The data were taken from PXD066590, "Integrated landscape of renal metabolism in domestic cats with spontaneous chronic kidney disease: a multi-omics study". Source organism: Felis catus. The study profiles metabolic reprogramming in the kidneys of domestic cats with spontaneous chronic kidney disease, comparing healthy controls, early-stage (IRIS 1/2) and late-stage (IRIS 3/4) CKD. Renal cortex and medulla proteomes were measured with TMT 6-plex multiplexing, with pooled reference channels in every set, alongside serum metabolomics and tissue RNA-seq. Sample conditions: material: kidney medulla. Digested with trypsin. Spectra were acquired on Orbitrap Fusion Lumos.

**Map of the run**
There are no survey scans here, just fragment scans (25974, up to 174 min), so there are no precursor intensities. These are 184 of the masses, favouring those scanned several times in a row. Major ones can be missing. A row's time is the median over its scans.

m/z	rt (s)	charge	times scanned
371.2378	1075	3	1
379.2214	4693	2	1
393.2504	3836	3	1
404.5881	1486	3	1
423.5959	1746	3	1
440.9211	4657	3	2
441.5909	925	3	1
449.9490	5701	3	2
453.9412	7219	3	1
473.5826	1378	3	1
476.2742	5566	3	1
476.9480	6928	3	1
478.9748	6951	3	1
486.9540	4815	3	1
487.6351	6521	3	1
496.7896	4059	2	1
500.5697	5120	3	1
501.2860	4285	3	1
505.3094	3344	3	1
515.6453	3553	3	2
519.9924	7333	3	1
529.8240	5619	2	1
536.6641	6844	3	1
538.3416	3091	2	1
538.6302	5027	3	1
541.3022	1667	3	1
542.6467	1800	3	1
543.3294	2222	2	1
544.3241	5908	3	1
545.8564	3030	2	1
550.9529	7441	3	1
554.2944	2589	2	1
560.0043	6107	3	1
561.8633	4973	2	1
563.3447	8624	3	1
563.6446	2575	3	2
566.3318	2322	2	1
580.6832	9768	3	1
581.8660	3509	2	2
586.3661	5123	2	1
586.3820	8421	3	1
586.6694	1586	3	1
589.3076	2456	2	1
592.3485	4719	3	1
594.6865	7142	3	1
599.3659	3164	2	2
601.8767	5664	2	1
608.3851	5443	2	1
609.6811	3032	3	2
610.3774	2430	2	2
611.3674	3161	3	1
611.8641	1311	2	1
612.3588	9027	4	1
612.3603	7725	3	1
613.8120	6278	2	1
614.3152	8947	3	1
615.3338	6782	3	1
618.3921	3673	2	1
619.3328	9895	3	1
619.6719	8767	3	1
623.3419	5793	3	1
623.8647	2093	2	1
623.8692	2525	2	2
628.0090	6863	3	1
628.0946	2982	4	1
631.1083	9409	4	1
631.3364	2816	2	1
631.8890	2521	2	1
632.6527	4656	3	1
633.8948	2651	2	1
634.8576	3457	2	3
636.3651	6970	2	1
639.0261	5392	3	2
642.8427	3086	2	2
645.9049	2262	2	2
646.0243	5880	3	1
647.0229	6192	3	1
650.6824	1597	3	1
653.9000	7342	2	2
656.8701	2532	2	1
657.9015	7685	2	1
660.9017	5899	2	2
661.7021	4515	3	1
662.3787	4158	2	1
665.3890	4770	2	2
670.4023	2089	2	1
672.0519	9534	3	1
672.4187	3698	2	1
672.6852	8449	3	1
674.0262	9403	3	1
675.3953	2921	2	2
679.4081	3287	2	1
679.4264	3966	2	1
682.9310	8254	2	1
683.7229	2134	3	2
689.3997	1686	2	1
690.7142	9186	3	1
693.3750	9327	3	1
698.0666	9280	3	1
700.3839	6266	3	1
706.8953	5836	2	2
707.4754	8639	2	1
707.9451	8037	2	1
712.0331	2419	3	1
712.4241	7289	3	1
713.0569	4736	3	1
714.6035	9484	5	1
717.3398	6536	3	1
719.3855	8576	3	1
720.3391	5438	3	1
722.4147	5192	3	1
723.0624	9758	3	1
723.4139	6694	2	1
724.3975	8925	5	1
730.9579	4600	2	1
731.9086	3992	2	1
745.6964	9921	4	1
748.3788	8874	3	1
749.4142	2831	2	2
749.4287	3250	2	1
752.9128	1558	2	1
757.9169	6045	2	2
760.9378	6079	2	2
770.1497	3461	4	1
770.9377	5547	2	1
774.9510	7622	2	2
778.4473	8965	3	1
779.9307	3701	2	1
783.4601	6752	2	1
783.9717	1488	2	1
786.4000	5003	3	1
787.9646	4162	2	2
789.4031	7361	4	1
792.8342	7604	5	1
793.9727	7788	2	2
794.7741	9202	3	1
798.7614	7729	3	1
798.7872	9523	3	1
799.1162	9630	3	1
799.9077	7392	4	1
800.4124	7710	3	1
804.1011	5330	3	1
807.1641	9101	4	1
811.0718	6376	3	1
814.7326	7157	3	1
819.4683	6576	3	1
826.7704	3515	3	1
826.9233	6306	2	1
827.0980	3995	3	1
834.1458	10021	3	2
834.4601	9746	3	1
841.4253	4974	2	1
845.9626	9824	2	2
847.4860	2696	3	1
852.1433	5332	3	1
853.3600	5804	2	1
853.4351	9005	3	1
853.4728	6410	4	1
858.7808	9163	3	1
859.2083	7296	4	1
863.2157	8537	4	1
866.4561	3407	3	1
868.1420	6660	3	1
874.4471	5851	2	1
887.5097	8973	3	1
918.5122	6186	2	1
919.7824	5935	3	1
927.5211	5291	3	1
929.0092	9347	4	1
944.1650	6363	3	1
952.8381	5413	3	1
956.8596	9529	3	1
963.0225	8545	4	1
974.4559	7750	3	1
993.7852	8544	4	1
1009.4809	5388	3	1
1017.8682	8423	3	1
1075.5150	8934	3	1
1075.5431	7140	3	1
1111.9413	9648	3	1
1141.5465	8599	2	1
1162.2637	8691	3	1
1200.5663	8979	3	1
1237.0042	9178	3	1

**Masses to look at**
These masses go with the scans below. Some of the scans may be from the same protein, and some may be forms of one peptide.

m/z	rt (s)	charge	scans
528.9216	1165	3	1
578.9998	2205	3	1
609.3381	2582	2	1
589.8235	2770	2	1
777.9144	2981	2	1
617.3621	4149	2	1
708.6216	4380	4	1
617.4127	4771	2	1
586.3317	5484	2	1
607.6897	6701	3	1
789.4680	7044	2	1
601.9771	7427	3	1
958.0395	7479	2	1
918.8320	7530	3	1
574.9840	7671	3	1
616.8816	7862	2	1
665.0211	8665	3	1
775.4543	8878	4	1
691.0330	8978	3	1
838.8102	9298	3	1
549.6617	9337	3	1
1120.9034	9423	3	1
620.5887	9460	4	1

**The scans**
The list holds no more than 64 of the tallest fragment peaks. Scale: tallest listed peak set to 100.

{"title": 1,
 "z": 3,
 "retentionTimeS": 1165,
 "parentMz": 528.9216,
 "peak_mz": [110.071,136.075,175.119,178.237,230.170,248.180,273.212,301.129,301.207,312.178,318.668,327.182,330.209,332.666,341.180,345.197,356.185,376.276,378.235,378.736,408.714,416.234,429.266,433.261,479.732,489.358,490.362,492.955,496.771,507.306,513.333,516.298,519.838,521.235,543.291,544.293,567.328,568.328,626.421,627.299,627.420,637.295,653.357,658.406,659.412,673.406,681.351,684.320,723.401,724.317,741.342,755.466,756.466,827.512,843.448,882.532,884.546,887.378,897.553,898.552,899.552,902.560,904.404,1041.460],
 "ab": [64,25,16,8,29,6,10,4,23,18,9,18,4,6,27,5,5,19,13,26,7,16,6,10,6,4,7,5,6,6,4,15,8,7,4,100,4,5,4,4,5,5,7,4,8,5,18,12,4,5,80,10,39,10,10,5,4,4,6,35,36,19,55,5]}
Fragment matches: 110.07 [imm. H] | 136.08 [imm. Y] | 175.12 [y1] | 230.17 [intact tag] | 301.13 [int. HY] | 312.18 [y2] | 332.67 [b4-NH3(2+)] | 341.18 [b4(2+)] | 345.20 [b1] | 416.23 [b2] | 479.73 [b7(2+)] | 516.30 [a3] | 521.24 [y8(2+)] | 544.29 [b3] | 627.30 [y4] | 637.30 [b9(2+)] | 653.36 [a4] | 681.35 [b4] | 684.32 [y5] | 724.32 [y6-NH3] | 741.34 [y6] | 887.38 [y7-NH3] | 904.40 [y7] | 1041.46 [y8]
Match: (tmt)-DAQHYGGWEHR, probability 0.99

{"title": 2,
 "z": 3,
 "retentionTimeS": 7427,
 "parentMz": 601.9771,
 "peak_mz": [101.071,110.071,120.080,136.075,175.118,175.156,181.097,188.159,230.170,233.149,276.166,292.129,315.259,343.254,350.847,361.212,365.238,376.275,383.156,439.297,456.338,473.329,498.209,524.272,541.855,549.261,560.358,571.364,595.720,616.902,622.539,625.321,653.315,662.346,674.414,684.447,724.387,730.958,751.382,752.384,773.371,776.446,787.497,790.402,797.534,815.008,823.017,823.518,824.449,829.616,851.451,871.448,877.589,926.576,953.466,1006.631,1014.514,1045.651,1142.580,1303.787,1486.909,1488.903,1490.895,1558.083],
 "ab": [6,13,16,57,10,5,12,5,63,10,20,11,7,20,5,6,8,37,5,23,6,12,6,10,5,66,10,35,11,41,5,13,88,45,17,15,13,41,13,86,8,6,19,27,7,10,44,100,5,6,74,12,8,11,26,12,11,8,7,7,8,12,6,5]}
Fragment matches: 101.07 [imm. Q] | 136.08 [imm. Y] | 175.12 [y1] | 230.17 [intact tag] | 276.17 [y2] | 292.13 [int. YQ] | 361.21 [b1] | 524.27 [b2] | 549.26 [y5] | 625.32 [a3] | 653.32 [b3] | 662.35 [y6] | 724.39 [a4] | 752.38 [b4] | 773.37 [y7-NH3] | 790.40 [y7] | 851.45 [b5] | 953.47 [y8] | 1014.51 [b6] | 1142.58 [b7]
Match: (tmt)-MYEVVYQIGSETR, probability 0.99

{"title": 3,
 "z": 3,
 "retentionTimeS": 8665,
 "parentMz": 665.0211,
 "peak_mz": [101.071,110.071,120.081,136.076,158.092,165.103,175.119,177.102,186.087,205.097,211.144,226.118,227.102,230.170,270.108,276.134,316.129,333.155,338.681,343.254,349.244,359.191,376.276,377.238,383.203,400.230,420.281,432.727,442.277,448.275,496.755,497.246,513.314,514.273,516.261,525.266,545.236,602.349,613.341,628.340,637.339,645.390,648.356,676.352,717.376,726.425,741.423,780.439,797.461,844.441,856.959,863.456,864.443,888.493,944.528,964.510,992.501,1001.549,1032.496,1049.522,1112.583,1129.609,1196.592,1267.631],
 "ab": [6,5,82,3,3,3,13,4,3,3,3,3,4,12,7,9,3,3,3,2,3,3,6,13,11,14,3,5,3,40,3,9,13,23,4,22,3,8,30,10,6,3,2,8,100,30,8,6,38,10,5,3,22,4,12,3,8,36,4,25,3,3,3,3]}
Fragment matches: 101.07 [imm. Q] | 120.08 [imm. F] | 158.09 [y1-NH3] | 175.12 [y1] | 177.10 [int. GF-CO] | 186.09 [int. QG] | 205.10 [int. GF] | 226.12 [int. PQ] | 230.17 [intact tag] | 270.11 [int. PGD] | 276.13 [int. FQ] | 333.16 [int. FQG] | 349.24 [a1] | 377.24 [b1] | 383.20 [y3-NH3] | 400.23 [y3] | 420.28 [a2] | 448.28 [b2] | 497.25 [y4-NH3] | 514.27 [y4] | 545.24 [int. PGDFQ] | 602.35 [b4] | 613.34 [y5] | 717.38 [b5] | 726.43 [y6] | 780.44 [y7-NH3] | 797.46 [y7] | 864.44 [b6] | 944.53 [y8] | 964.51 [a7] | 992.50 [b7] | 1001.55 [y9] | 1032.50 [b8-NH3] | 1049.52 [b8] | 1112.58 [y10-NH3] | 1129.61 [y10] | 1196.59 [b9] | 1267.63 [b10]
Match: (tmt)-FAPGDFQGFALVNPQR, probability 0.99

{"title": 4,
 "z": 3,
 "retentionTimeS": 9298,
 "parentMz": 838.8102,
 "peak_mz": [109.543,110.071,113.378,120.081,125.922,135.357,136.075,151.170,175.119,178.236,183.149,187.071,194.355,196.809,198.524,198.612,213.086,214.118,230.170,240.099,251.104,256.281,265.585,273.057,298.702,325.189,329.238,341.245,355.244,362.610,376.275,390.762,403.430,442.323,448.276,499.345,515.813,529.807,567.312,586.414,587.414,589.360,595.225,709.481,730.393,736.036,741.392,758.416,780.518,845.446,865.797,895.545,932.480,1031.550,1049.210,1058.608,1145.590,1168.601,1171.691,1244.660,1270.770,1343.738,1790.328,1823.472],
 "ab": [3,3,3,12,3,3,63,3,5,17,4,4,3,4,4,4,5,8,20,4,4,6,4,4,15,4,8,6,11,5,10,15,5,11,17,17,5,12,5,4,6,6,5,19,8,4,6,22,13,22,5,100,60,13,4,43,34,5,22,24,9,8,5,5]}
Fragment matches: 136.08 [imm. Y] | 175.12 [y1] | 187.07 [int. AD] | 214.12 [int. VN] | 230.17 [intact tag] | 329.24 [b1] | 442.32 [b2] | 499.35 [b3] | 709.48 [b5] | 741.39 [y7-NH3] | 758.42 [y7] | 780.52 [b6] | 845.45 [y8] | 895.55 [b7] | 932.48 [y9] | 1031.55 [y10] | 1058.61 [b8] | 1145.59 [y11] | 1171.69 [b9] | 1244.66 [y12] | 1270.77 [b10] | 1343.74 [y13]
Match: (tmt)-VLGPLADYLVVNVSSPNTTGLR, probability 0.99

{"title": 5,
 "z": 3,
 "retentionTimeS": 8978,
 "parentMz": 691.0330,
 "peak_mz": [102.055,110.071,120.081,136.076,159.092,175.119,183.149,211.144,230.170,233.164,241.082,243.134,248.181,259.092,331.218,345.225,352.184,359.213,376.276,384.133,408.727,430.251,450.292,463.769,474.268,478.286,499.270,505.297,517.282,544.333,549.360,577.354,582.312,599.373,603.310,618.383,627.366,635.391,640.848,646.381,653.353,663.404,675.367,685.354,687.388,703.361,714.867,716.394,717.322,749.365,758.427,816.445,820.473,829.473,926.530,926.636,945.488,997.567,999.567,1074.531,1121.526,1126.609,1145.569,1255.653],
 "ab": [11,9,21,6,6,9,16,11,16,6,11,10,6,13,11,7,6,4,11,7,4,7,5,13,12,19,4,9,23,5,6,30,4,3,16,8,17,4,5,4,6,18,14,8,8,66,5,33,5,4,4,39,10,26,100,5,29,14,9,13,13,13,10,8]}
Fragment matches: 102.06 [imm. E] | 159.09 [imm. W] | 175.12 [y1] | 183.15 [int. PL-CO] | 211.14 [int. PL] | 230.17 [intact tag] | 241.08 [int. EE-H2O] | 243.13 [int. LE] | 259.09 [int. EE] | 331.22 [a1] | 345.23 [y3] | 359.21 [b1] | 430.25 [b2] | 463.77 [y8(2+)] | 474.27 [y4] | 499.27 [b3-H2O] | 517.28 [b3] | 582.31 [int. PLLEE] | 603.31 [y5] | 653.35 [int. PLLEEA] | 675.37 [a4] | 685.35 [precursor-NH3(3+)] | 703.36 [b4] | 716.39 [y6] | 816.45 [b5] | 829.47 [y7] | 926.53 [y8] | 945.49 [b6] | 997.57 [y9] | 1074.53 [b7] | 1126.61 [y10] | 1145.57 [b8] | 1255.65 [y11]
Match: (tmt)-EASWLEEAPLLEEAVR, probability 0.99

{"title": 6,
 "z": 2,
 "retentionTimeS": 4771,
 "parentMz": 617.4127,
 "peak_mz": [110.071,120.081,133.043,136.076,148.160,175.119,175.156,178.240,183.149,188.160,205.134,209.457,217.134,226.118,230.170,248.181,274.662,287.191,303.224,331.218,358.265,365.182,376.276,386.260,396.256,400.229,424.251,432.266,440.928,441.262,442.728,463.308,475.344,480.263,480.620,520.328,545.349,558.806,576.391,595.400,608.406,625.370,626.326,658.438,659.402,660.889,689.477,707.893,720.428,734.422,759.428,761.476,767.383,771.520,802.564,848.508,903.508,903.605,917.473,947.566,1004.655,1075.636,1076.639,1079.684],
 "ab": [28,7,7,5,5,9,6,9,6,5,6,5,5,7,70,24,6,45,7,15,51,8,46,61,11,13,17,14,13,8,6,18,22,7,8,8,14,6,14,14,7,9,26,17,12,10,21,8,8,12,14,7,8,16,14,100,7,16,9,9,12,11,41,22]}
Fragment matches: 230.17 [intact tag] | 303.22 [a1] | 331.22 [b1] | 358.27 [y1-H2O] | 376.28 [y1] | 432.27 [b2] | 463.31 [y2] | 545.35 [b3] | 576.39 [y3] | 608.41 [precursor-H2O(2+)] | 658.44 [b4] | 689.48 [y4] | 771.52 [b5] | 802.56 [y5] | 903.61 [y6]
Match: (tmt)-TTLLISK(tmt), probability 0.60; else (tmt)-TTILLSK(tmt), probability 0.25

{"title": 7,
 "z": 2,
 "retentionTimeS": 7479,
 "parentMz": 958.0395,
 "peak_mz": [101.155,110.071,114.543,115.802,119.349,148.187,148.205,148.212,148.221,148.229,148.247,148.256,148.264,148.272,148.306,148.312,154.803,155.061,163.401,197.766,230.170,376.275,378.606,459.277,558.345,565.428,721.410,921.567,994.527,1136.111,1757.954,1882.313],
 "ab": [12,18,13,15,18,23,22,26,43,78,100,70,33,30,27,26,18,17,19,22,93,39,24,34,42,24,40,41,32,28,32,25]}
Fragment matches: 230.17 [intact tag] | 376.28 [y1] | 459.28 [b3] | 558.35 [b4] | 721.41 [b5] | 921.57 [y6] | 994.53 [b7]
Match: (tmt)-TGAVYLC(cam)PLTAYK(tmt), probability 0.90

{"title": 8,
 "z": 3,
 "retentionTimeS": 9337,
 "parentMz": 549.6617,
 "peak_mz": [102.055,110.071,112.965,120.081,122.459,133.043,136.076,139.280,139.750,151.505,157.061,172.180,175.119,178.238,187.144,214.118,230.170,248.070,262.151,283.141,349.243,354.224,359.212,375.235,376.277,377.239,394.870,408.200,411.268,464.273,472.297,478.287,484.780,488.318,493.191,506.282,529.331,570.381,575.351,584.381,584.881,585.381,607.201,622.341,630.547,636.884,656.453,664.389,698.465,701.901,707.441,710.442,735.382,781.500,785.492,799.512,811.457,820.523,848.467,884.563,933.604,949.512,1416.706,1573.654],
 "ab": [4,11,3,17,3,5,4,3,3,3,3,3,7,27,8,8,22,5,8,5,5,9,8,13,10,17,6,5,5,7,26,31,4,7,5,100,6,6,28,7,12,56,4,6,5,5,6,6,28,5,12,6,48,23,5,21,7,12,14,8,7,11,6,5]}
Fragment matches: 102.06 [imm. E] | 133.04 [imm. C(cam)] | 175.12 [y1] | 230.17 [intact tag] | 262.15 [y2] | 359.21 [b1] | 375.24 [y3] | 472.30 [b2] | 488.32 [y4] | 575.35 [y5] | 585.38 [b3] | 698.47 [b4] | 735.38 [y6] | 781.50 [b5-H2O] | 799.51 [b5] | 848.47 [y7] | 949.51 [y8]
Match: (tmt)-ELIITLC(cam)SLISR, probability 0.99

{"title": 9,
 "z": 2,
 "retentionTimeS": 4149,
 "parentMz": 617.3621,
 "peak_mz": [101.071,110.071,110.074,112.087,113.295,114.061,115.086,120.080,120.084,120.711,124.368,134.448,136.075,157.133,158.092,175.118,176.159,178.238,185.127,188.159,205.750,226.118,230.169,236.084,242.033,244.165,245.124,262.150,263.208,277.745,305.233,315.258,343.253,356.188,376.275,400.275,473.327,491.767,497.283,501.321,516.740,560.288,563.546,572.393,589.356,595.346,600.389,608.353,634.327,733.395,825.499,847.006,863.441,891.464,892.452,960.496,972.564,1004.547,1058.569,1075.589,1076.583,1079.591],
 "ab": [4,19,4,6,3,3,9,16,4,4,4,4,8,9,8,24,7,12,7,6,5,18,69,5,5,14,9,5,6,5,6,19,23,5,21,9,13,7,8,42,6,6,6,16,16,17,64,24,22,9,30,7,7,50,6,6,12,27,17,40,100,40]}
Fragment matches: 101.07 [imm. Q] | 112.09 [imm. R-NH3] | 120.08 [imm. F] | 158.09 [y1-NH3] | 175.12 [y1] | 230.17 [intact tag] | 245.12 [y2-NH3] | 262.15 [y2] | 315.26 [a1] | 343.25 [b1] | 400.28 [b2] | 473.33 [a3] | 501.32 [b3] | 572.39 [a4] | 600.39 [b4] | 608.35 [precursor-H2O(2+)] | 634.33 [y5] | 733.40 [y6] | 825.50 [b6] | 891.46 [y8] | 972.56 [b7]
Match: (tmt)-LGTVPQFSR, probability 0.99

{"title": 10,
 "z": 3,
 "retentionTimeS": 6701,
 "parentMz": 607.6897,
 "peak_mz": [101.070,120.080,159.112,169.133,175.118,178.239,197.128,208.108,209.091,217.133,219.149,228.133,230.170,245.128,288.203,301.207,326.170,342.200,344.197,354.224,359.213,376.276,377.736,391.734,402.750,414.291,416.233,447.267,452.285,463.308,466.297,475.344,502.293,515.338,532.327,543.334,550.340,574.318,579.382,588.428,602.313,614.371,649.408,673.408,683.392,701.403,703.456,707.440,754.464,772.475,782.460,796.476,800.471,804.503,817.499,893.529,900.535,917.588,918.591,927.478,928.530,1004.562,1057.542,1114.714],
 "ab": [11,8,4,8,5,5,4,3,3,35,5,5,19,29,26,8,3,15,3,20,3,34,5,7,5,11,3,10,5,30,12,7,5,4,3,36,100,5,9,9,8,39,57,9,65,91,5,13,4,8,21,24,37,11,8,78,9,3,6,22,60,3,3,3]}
Fragment matches: 101.07 [imm. Q] | 120.08 [imm. F] | 217.13 [int. PF-CO] | 228.13 [int. VQ] | 230.17 [intact tag] | 245.13 [int. PF] | 301.21 [b1] | 344.20 [int. PFV] | 376.28 [y1] | 414.29 [b2] | 447.27 [y6(2+)] | 463.31 [y2] | 502.29 [y7-H2O(2+)] | 515.34 [a3] | 532.33 [y3-H2O] | 543.33 [b3] | 550.34 [y3] | 614.37 [b4] | 649.41 [y4] | 673.41 [a5] | 683.39 [b5-H2O] | 701.40 [b5] | 772.48 [a6] | 782.46 [b6-H2O] | 796.48 [y5] | 800.47 [b6] | 893.53 [y6] | 900.54 [a7] | 928.53 [b7] | 1004.56 [y7-NH3]
Match: (tmt)-ALEASVQPFVSSK(tmt), probability 0.99

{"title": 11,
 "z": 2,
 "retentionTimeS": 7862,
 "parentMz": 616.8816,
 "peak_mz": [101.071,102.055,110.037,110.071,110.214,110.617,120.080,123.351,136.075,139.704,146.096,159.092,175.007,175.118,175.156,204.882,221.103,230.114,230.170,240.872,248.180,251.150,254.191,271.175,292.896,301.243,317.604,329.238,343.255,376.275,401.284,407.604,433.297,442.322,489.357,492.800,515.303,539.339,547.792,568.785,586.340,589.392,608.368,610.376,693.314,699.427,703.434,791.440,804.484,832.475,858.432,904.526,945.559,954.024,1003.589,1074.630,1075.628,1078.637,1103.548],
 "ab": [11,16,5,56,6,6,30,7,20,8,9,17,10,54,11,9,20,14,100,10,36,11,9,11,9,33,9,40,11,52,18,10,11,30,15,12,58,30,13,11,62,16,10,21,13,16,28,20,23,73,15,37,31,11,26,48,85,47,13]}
Fragment matches: 102.06 [imm. E] | 120.08 [imm. F] | 175.12 [y1] | 230.17 [intact tag] | 271.18 [y2-NH3] | 301.24 [a1] | 329.24 [b1] | 401.28 [y3] | 442.32 [b2] | 589.39 [b3] | 608.37 [precursor-NH3(2+)] | 703.43 [b4] | 791.44 [y6] | 804.48 [a5] | 832.48 [b5] | 904.53 [y7] | 945.56 [b6]
Match: (tmt)-VLFNEILR, probability 0.99

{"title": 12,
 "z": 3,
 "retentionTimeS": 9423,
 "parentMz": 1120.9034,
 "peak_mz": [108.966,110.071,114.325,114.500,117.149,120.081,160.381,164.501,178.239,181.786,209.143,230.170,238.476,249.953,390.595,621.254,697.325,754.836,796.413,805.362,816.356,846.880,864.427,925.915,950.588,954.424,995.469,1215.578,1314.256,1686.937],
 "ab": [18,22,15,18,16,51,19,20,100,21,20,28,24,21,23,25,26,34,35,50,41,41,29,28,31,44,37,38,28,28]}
Fragment matches: 110.07 [imm. H] | 120.08 [imm. F] | 230.17 [intact tag] | 697.33 [b11(2+)] | 754.84 [b12(2+)] | 805.36 [b13(2+)] | 846.88 [b14-H2O(2+)] | 864.43 [b6] | 925.92 [b16-H2O(2+)] | 950.59 [y6] | 954.42 [b17-H2O(2+)] | 995.47 [b7]
Match: (tmt)-AEADTFMFGGHDTTASGLSWVLYNLAK(tmt), probability 0.60

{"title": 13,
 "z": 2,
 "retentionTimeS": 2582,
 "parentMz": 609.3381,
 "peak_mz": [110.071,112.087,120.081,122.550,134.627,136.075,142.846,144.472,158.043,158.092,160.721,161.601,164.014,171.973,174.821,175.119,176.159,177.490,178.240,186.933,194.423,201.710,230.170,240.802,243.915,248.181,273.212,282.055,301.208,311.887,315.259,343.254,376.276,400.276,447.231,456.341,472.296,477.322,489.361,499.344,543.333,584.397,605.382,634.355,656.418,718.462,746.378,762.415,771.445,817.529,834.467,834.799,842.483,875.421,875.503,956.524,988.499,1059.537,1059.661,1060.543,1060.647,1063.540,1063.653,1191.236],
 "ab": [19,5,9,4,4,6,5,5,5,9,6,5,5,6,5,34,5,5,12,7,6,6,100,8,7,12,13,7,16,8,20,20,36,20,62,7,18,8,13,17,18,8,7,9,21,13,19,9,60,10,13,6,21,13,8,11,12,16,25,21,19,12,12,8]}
Fragment matches: 112.09 [imm. R-NH3] | 158.09 [y1-NH3] | 175.12 [y1] | 230.17 [intact tag] | 315.26 [a1] | 343.25 [b1] | 447.23 [y4] | 472.30 [b2] | 543.33 [b3] | 656.42 [b4] | 746.38 [y7] | 771.45 [b5] | 842.48 [b6] | 875.42 [y8] | 956.52 [b7]
Match: (tmt)-LEALDANSR, probability 0.99

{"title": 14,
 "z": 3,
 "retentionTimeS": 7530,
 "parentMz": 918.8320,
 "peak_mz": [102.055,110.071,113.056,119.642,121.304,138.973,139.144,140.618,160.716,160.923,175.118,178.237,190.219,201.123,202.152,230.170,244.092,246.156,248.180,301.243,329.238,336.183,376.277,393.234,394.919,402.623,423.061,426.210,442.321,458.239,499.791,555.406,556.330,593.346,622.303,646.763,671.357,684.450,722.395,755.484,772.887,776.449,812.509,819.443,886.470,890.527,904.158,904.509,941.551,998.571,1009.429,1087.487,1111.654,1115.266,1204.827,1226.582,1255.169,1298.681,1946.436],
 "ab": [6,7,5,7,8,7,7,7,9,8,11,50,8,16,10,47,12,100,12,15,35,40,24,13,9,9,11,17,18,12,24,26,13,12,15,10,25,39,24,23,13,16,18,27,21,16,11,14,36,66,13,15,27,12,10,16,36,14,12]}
Fragment matches: 102.06 [imm. E] | 175.12 [y1] | 201.12 [int. VT] | 230.17 [intact tag] | 244.09 [int. GEG] | 246.16 [y2] | 301.24 [a1] | 329.24 [b1] | 336.18 [y6(2+)] | 426.21 [int. DGRP] | 442.32 [b2] | 458.24 [y4] | 555.41 [b3] | 622.30 [y12(2+)] | 671.36 [y6] | 684.45 [b4] | 755.48 [b5] | 772.89 [y15(2+)] | 812.51 [b6] | 941.55 [b7] | 998.57 [b8] | 1111.65 [b9] | 1226.58 [y12-NH3] | 1255.17 [b23(2+)]
Match: (tmt)-VLLEAGEGLVTVTPTTGTDGRPDAR, probability 0.99

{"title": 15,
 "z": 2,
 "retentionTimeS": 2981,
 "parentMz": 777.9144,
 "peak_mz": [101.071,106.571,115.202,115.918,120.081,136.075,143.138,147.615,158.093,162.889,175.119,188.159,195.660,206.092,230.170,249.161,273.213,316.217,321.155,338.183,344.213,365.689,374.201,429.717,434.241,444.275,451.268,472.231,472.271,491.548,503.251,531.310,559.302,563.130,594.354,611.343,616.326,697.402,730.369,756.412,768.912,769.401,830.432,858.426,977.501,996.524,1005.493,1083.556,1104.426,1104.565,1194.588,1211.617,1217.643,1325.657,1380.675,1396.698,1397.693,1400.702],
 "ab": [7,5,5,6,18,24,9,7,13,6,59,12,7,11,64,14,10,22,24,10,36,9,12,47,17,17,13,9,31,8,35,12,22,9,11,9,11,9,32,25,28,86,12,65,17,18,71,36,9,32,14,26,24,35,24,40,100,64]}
Fragment matches: 101.07 [imm. Q] | 120.08 [imm. F] | 136.08 [imm. Y] | 158.09 [y1-NH3] | 175.12 [y1] | 230.17 [intact tag] | 316.22 [a1] | 321.16 [y2-NH3] | 338.18 [y2] | 344.21 [b1] | 434.24 [y3-NH3] | 444.28 [a2] | 451.27 [y3] | 472.27 [b2] | 531.31 [a3] | 559.30 [b3] | 616.33 [b4] | 697.40 [y5] | 730.37 [b5] | 768.91 [precursor-H2O(2+)] | 769.40 [precursor-NH3(2+)] | 830.43 [a6] | 858.43 [b6] | 977.50 [a7] | 996.52 [y8] | 1005.49 [b7] | 1083.56 [y9] | 1104.57 [b8] | 1194.59 [y10-NH3] | 1211.62 [y10] | 1217.64 [b9]
Match: (tmt)-NQSGNQFVLYR, probability 0.99

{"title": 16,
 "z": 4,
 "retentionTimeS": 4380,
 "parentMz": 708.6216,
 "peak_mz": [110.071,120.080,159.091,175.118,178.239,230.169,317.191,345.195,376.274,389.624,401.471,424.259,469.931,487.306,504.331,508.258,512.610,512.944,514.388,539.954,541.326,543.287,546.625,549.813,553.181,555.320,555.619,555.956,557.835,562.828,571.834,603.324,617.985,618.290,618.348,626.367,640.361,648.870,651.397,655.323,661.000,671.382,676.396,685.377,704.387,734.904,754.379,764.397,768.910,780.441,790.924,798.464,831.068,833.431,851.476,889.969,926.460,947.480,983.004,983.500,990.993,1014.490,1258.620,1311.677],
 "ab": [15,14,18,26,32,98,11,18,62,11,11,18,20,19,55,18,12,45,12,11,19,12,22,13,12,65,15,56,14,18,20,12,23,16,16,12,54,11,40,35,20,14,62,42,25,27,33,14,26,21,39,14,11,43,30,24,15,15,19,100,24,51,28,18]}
Fragment matches: 110.07 [imm. H] | 120.08 [imm. F] | 159.09 [imm. W] | 230.17 [intact tag] | 376.27 [y1] | 424.26 [b3(2+)] | 469.93 [b8(3+)] | 487.31 [y2-NH3] | 504.33 [y2] | 512.94 [b9(3+)] | 555.96 [b10(3+)] | 562.83 [b6-H2O(2+)] | 571.83 [b6(2+)] | 617.99 [b11(3+)] | 640.36 [b7(2+)] | 651.40 [y3] | 661.00 [b12(3+)] | 704.39 [b8(2+)] | 768.91 [b9(2+)] | 780.44 [y4] | 833.43 [b10(2+)] | 851.48 [y5] | 926.46 [b11(2+)] | 990.99 [b12(2+)]
Match: (tmt)-EMK(tmt)PPTHQEEWEAEFQK(tmt), probability 0.99

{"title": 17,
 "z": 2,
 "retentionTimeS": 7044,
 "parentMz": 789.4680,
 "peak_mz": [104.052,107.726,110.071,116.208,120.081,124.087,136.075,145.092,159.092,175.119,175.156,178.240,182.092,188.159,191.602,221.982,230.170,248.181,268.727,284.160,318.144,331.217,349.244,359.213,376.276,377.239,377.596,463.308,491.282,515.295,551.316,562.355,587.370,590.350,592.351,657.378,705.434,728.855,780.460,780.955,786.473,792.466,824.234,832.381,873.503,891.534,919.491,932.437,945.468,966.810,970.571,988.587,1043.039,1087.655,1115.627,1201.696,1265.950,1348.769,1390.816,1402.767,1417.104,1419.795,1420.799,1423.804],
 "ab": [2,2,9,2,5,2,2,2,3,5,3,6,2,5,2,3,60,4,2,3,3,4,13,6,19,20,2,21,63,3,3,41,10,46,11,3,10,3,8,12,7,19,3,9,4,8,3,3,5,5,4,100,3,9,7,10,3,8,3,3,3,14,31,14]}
Fragment matches: 120.08 [imm. F] | 230.17 [intact tag] | 284.16 [int. PVS] | 349.24 [a1] | 376.28 [y1] | 377.24 [b1] | 463.31 [y2] | 491.28 [b2] | 562.36 [a3] | 590.35 [b3] | 592.35 [y3] | 705.43 [y4] | 780.46 [precursor-H2O(2+)] | 780.96 [precursor-NH3(2+)] | 786.47 [b5] | 792.47 [y5] | 873.50 [b6] | 891.53 [y6] | 970.57 [y7-H2O] | 988.59 [y7] | 1087.66 [y8] | 1115.63 [b8] | 1201.70 [y9]
Match: (tmt)-FNVPVSLESK(tmt), probability 0.99

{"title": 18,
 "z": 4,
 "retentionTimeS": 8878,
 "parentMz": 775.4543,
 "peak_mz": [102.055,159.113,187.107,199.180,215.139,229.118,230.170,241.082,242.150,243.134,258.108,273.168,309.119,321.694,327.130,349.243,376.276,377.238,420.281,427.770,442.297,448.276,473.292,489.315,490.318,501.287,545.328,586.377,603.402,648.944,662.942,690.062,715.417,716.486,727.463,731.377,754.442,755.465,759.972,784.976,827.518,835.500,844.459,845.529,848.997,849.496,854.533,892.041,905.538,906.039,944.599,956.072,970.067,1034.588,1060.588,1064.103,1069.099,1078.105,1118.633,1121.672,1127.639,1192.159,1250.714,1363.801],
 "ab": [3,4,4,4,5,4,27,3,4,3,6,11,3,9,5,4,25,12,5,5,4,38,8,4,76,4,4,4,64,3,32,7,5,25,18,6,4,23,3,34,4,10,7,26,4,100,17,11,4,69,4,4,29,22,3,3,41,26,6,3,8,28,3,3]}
Fragment matches: 102.06 [imm. E] | 159.11 [int. SV-CO] | 187.11 [int. SV] | 215.14 [int. EI-CO] | 229.12 [int. VE] | 230.17 [intact tag] | 242.15 [int. IQ] | 243.13 [int. EI] | 258.11 [int. QE] | 349.24 [a1] | 376.28 [y1] | 377.24 [b1] | 420.28 [a2] | 448.28 [b2] | 473.29 [y2-NH3] | 490.32 [y2] | 545.33 [b3] | 586.38 [y3-NH3] | 603.40 [y3] | 662.94 [b8(2+)] | 715.42 [int. IK(tmt)ED] | 716.49 [y4] | 727.46 [b9(2+)] | 731.38 [int. K(tmt)EDE] | 755.47 [b5] | 784.98 [b10(2+)] | 827.52 [y5-H2O] | 845.53 [y5] | 849.50 [b11(2+)] | 854.53 [b6] | 906.04 [b12(2+)] | 944.60 [y6] | 970.07 [b13(2+)] | 1034.59 [b14(2+)] | 1069.10 [b15-H2O(2+)] | 1078.11 [b15(2+)] | 1118.63 [b16-H2O(2+)] | 1127.64 [b16(2+)] | 1192.16 [b17(2+)]
Match: (tmt)-FAPPLVIK(tmt)EDEIQESVEIINK(tmt), probability 0.99

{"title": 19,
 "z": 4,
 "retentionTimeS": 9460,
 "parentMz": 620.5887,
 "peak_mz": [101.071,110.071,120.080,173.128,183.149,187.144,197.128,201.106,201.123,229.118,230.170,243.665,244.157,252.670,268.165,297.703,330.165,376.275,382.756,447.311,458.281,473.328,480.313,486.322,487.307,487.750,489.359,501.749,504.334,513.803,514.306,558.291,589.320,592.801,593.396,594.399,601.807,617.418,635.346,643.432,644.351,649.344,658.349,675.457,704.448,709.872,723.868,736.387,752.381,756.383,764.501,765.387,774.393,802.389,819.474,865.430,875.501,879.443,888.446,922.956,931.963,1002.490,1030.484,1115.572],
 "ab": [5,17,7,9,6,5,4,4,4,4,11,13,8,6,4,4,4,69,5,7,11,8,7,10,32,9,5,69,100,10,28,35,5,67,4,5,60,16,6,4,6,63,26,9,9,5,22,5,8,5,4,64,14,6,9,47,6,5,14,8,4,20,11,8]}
Fragment matches: 101.07 [imm. Q] | 110.07 [imm. H] | 120.08 [imm. F] | 173.13 [int. IS-CO] | 201.12 [int. IS] | 229.12 [int. LD] | 230.17 [intact tag] | 244.16 [y2-NH3(2+)] | 252.67 [y2(2+)] | 330.17 [int. TLD] | 376.28 [y1] | 458.28 [b2] | 486.32 [y2-H2O] | 487.31 [y2-NH3] | 501.75 [b6(2+)] | 504.33 [y2] | 558.29 [b7(2+)] | 589.32 [b3] | 592.80 [b8-H2O(2+)] | 601.81 [b8(2+)] | 617.42 [y3] | 649.34 [b9-H2O(2+)] | 658.35 [b9(2+)] | 704.45 [y4] | 723.87 [b10(2+)] | 736.39 [b4] | 765.39 [b11-H2O(2+)] | 774.39 [b11(2+)] | 819.47 [y5] | 865.43 [b5] | 879.44 [b13-H2O(2+)] | 888.45 [b13(2+)] | 922.96 [b14-H2O(2+)] | 931.96 [b14(2+)] | 1002.49 [b6] | 1115.57 [b7]
Match: (tmt)-LDMFEHISLMTLDSLQK(tmt), probability 0.99

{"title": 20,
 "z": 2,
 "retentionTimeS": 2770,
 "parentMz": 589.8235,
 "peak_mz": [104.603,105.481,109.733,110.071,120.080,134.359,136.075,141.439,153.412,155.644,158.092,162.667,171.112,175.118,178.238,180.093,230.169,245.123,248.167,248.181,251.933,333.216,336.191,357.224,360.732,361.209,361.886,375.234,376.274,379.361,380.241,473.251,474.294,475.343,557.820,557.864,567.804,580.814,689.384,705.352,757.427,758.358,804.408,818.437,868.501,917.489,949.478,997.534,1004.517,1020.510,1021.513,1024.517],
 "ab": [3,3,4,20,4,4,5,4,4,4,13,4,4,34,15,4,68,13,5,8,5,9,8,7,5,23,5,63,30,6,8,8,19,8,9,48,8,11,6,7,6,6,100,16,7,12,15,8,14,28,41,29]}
Fragment matches: 158.09 [y1-NH3] | 175.12 [y1] | 230.17 [intact tag] | 245.12 [y2-NH3] | 333.22 [a1] | 357.22 [y3-H2O] | 361.21 [b1] | 375.23 [y3] | 474.29 [b2] | 580.81 [precursor-H2O(2+)] | 689.38 [b4] | 705.35 [y6] | 804.41 [b5] | 818.44 [y7] | 917.49 [b6] | 1004.52 [b7]
Match: (tmt)-MLNTDLSR, probability 0.99

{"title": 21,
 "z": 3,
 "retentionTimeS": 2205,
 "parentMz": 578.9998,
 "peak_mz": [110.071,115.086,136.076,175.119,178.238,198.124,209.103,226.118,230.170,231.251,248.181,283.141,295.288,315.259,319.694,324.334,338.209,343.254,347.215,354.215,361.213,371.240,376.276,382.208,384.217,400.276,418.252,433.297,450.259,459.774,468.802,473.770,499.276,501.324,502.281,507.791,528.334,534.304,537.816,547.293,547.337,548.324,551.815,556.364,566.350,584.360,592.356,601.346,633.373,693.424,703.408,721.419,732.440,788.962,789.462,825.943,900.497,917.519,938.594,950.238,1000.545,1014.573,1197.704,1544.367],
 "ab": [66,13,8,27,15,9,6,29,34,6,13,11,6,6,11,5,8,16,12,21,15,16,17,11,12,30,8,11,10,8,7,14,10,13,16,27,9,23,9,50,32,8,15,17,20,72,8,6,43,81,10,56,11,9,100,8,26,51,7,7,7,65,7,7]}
Fragment matches: 110.07 [imm. H] | 136.08 [imm. Y] | 175.12 [y1] | 198.12 [int. PQ-CO] | 226.12 [int. PQ] | 230.17 [intact tag] | 283.14 [int. PQG] | 315.26 [a1] | 343.25 [b1] | 354.22 [y3-NH3] | 361.21 [b5(2+)] | 371.24 [y3] | 382.21 [int. PQGV] | 400.28 [b2] | 473.77 [b7(2+)] | 499.28 [y9-NH3(2+)] | 502.28 [b8(2+)] | 507.79 [y9(2+)] | 534.30 [y4] | 551.82 [b9(2+)] | 556.36 [a4] | 566.35 [b4-H2O] | 584.36 [b4] | 601.35 [b10(2+)] | 633.37 [y5] | 693.42 [a5] | 703.41 [b5-H2O] | 721.42 [b5] | 732.44 [y6] | 789.46 [y7] | 900.50 [y8-NH3] | 917.52 [y8] | 1014.57 [y9]
Match: (tmt)-LGPSHPQGVVYPVR, probability 0.99

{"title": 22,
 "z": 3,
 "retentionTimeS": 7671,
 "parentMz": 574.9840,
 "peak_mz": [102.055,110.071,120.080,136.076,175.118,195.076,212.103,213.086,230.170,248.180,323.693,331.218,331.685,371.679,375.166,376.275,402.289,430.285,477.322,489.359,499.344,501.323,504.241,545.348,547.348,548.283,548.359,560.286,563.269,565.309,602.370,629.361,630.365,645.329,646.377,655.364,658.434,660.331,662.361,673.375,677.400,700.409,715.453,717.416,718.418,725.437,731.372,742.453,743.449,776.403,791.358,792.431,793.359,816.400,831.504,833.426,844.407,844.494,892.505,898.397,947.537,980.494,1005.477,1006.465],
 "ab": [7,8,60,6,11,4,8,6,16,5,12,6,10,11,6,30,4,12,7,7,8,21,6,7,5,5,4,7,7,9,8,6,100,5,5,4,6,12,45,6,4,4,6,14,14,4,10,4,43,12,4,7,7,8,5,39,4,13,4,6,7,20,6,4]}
Fragment matches: 102.06 [imm. E] | 120.08 [imm. F] | 136.08 [imm. Y] | 175.12 [y1] | 212.10 [int. NP] | 230.17 [intact tag] | 331.22 [b1] | 331.69 [y5(2+)] | 375.17 [int. PNY] | 402.29 [a2] | 430.29 [b2] | 501.32 [b3] | 548.28 [y4-NH3] | 565.31 [y4] | 602.37 [a4] | 630.37 [b4] | 645.33 [y5-NH3] | 662.36 [y5] | 715.45 [a5] | 725.44 [b5-H2O] | 743.45 [b5] | 776.40 [y6] | 816.40 [y7-NH3] | 833.43 [y7] | 947.54 [b7] | 980.49 [y8]
Match: (tmt)-TVAEIFGNPNYLR, probability 0.99

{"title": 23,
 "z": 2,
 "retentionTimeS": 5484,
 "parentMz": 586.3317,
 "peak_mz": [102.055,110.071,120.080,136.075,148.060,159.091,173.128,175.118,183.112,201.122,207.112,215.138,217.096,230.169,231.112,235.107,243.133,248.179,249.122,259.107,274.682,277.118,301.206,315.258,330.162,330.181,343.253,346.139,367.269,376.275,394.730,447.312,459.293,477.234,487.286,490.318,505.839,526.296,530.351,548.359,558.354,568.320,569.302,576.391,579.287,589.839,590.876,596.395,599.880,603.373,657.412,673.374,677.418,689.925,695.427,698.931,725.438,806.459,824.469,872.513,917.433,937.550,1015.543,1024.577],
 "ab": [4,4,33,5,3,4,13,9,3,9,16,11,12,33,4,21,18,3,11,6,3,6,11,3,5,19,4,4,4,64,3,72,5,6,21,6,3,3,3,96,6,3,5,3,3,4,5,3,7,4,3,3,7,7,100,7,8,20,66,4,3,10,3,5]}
Fragment matches: 102.06 [imm. E] | 120.08 [imm. F] | 173.13 [int. SI-CO] | 183.11 [int. SI-H2O] | 201.12 [int. SI] | 207.11 [a2] | 215.14 [int. IE-CO] | 217.10 [b2-H2O] | 230.17 [intact tag] | 231.11 [int. FT-H2O] | 235.11 [b2] | 243.13 [int. IE] | 249.12 [int. FT] | 259.11 [int. EF-H2O] | 277.12 [int. EF] | 330.18 [b3-H2O] | 376.28 [y1] | 447.31 [y2] | 477.23 [b4] | 530.35 [y3-H2O] | 548.36 [y3] | 677.42 [y4-H2O] | 695.43 [y4] | 806.46 [y5-H2O] | 824.47 [y5] | 937.55 [y6] | 1024.58 [y7]
Match: FSIEFTAK(tmt), probability 0.99

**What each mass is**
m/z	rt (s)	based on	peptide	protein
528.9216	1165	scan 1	(tmt)-DAQHYGGWEHR	GANAB
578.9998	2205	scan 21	(tmt)-LGPSHPQGVVYPVR	HSPG2
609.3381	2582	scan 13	(tmt)-LEALDANSR	CLTA
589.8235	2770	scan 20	(tmt)-MLNTDLSR	RPL4
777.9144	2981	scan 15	(tmt)-NQSGNQFVLYR	KNG1
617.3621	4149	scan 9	(tmt)-LGTVPQFSR	HSPG2
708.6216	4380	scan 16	(tmt)-EMK(tmt)PPTHQEEWEAEFQK(tmt)	COX15
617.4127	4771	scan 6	(tmt)-TTLLISK(tmt) (I or L uncertain)	SLC4A1
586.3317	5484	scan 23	FSIEFTAK(tmt)	KNG1
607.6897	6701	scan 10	(tmt)-ALEASVQPFVSSK(tmt)	MECR
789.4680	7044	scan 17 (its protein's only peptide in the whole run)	(tmt)-FNVPVSLESK(tmt)	SARNP (rests on one peptide)
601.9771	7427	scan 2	(tmt)-MYEVVYQIGSETR	PCYOX1
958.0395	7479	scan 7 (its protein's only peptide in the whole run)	(tmt)-TGAVYLC(cam)PLTAYK(tmt)	ITGA3 (rests on one peptide)
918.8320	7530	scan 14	(tmt)-VLLEAGEGLVTVTPTTGTDGRPDAR	P3H1
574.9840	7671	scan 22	(tmt)-TVAEIFGNPNYLR	PSMD5
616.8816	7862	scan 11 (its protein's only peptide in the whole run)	(tmt)-VLFNEILR	HS1BP3 (rests on one peptide)
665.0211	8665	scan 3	(tmt)-FAPGDFQGFALVNPQR	HSPG2
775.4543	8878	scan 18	(tmt)-FAPPLVIK(tmt)EDEIQESVEIINK(tmt)	OAT
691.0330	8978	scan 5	(tmt)-EASWLEEAPLLEEAVR	SLC4A1
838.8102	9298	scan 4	(tmt)-VLGPLADYLVVNVSSPNTTGLR	DHODH
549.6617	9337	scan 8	(tmt)-ELIITLC(cam)SLISR	MECR
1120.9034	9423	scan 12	(tmt)-AEADTFMFGGHDTTASGLSWVLYNLAK(tmt) (uncertain)	Docosahexaenoic acid omega-hydroxylase CYP4F3-like (A0ABI8AIV5), if the peptide is right
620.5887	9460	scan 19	(tmt)-LDMFEHISLMTLDSLQK(tmt)	Docosahexaenoic acid omega-hydroxylase CYP4F3-like (A0ABI8AIV5)

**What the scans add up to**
- Scans 3, 9 and 21: 3 peptides of Heparan sulfate proteoglycan 2 (HSPG2, A0ABI8AJ26). These scans cover residues 184-192, 1343-1358 and 2530-2543 of its 4402 residues.
- Scans 5 and 6: 2 peptides of Anion exchange protein (SLC4A1, A0ABI7ZBZ1). These scans cover residues 286-301 and 733-739 of its 960 residues.
- Scans 8 and 10: 2 peptides of Enoyl-[acyl-carrier-protein] reductase, mitochondrial (MECR, A0ABI8A2H0). These scans cover residues 250-261 and 280-292 of its 298 residues.
- Scans 15 and 23: 2 peptides of Cystatin kininogen-type domain-containing protein (KNG1, A0ABI7ZEX4). These scans cover residues 48-58 and 317-324 of its 644 residues.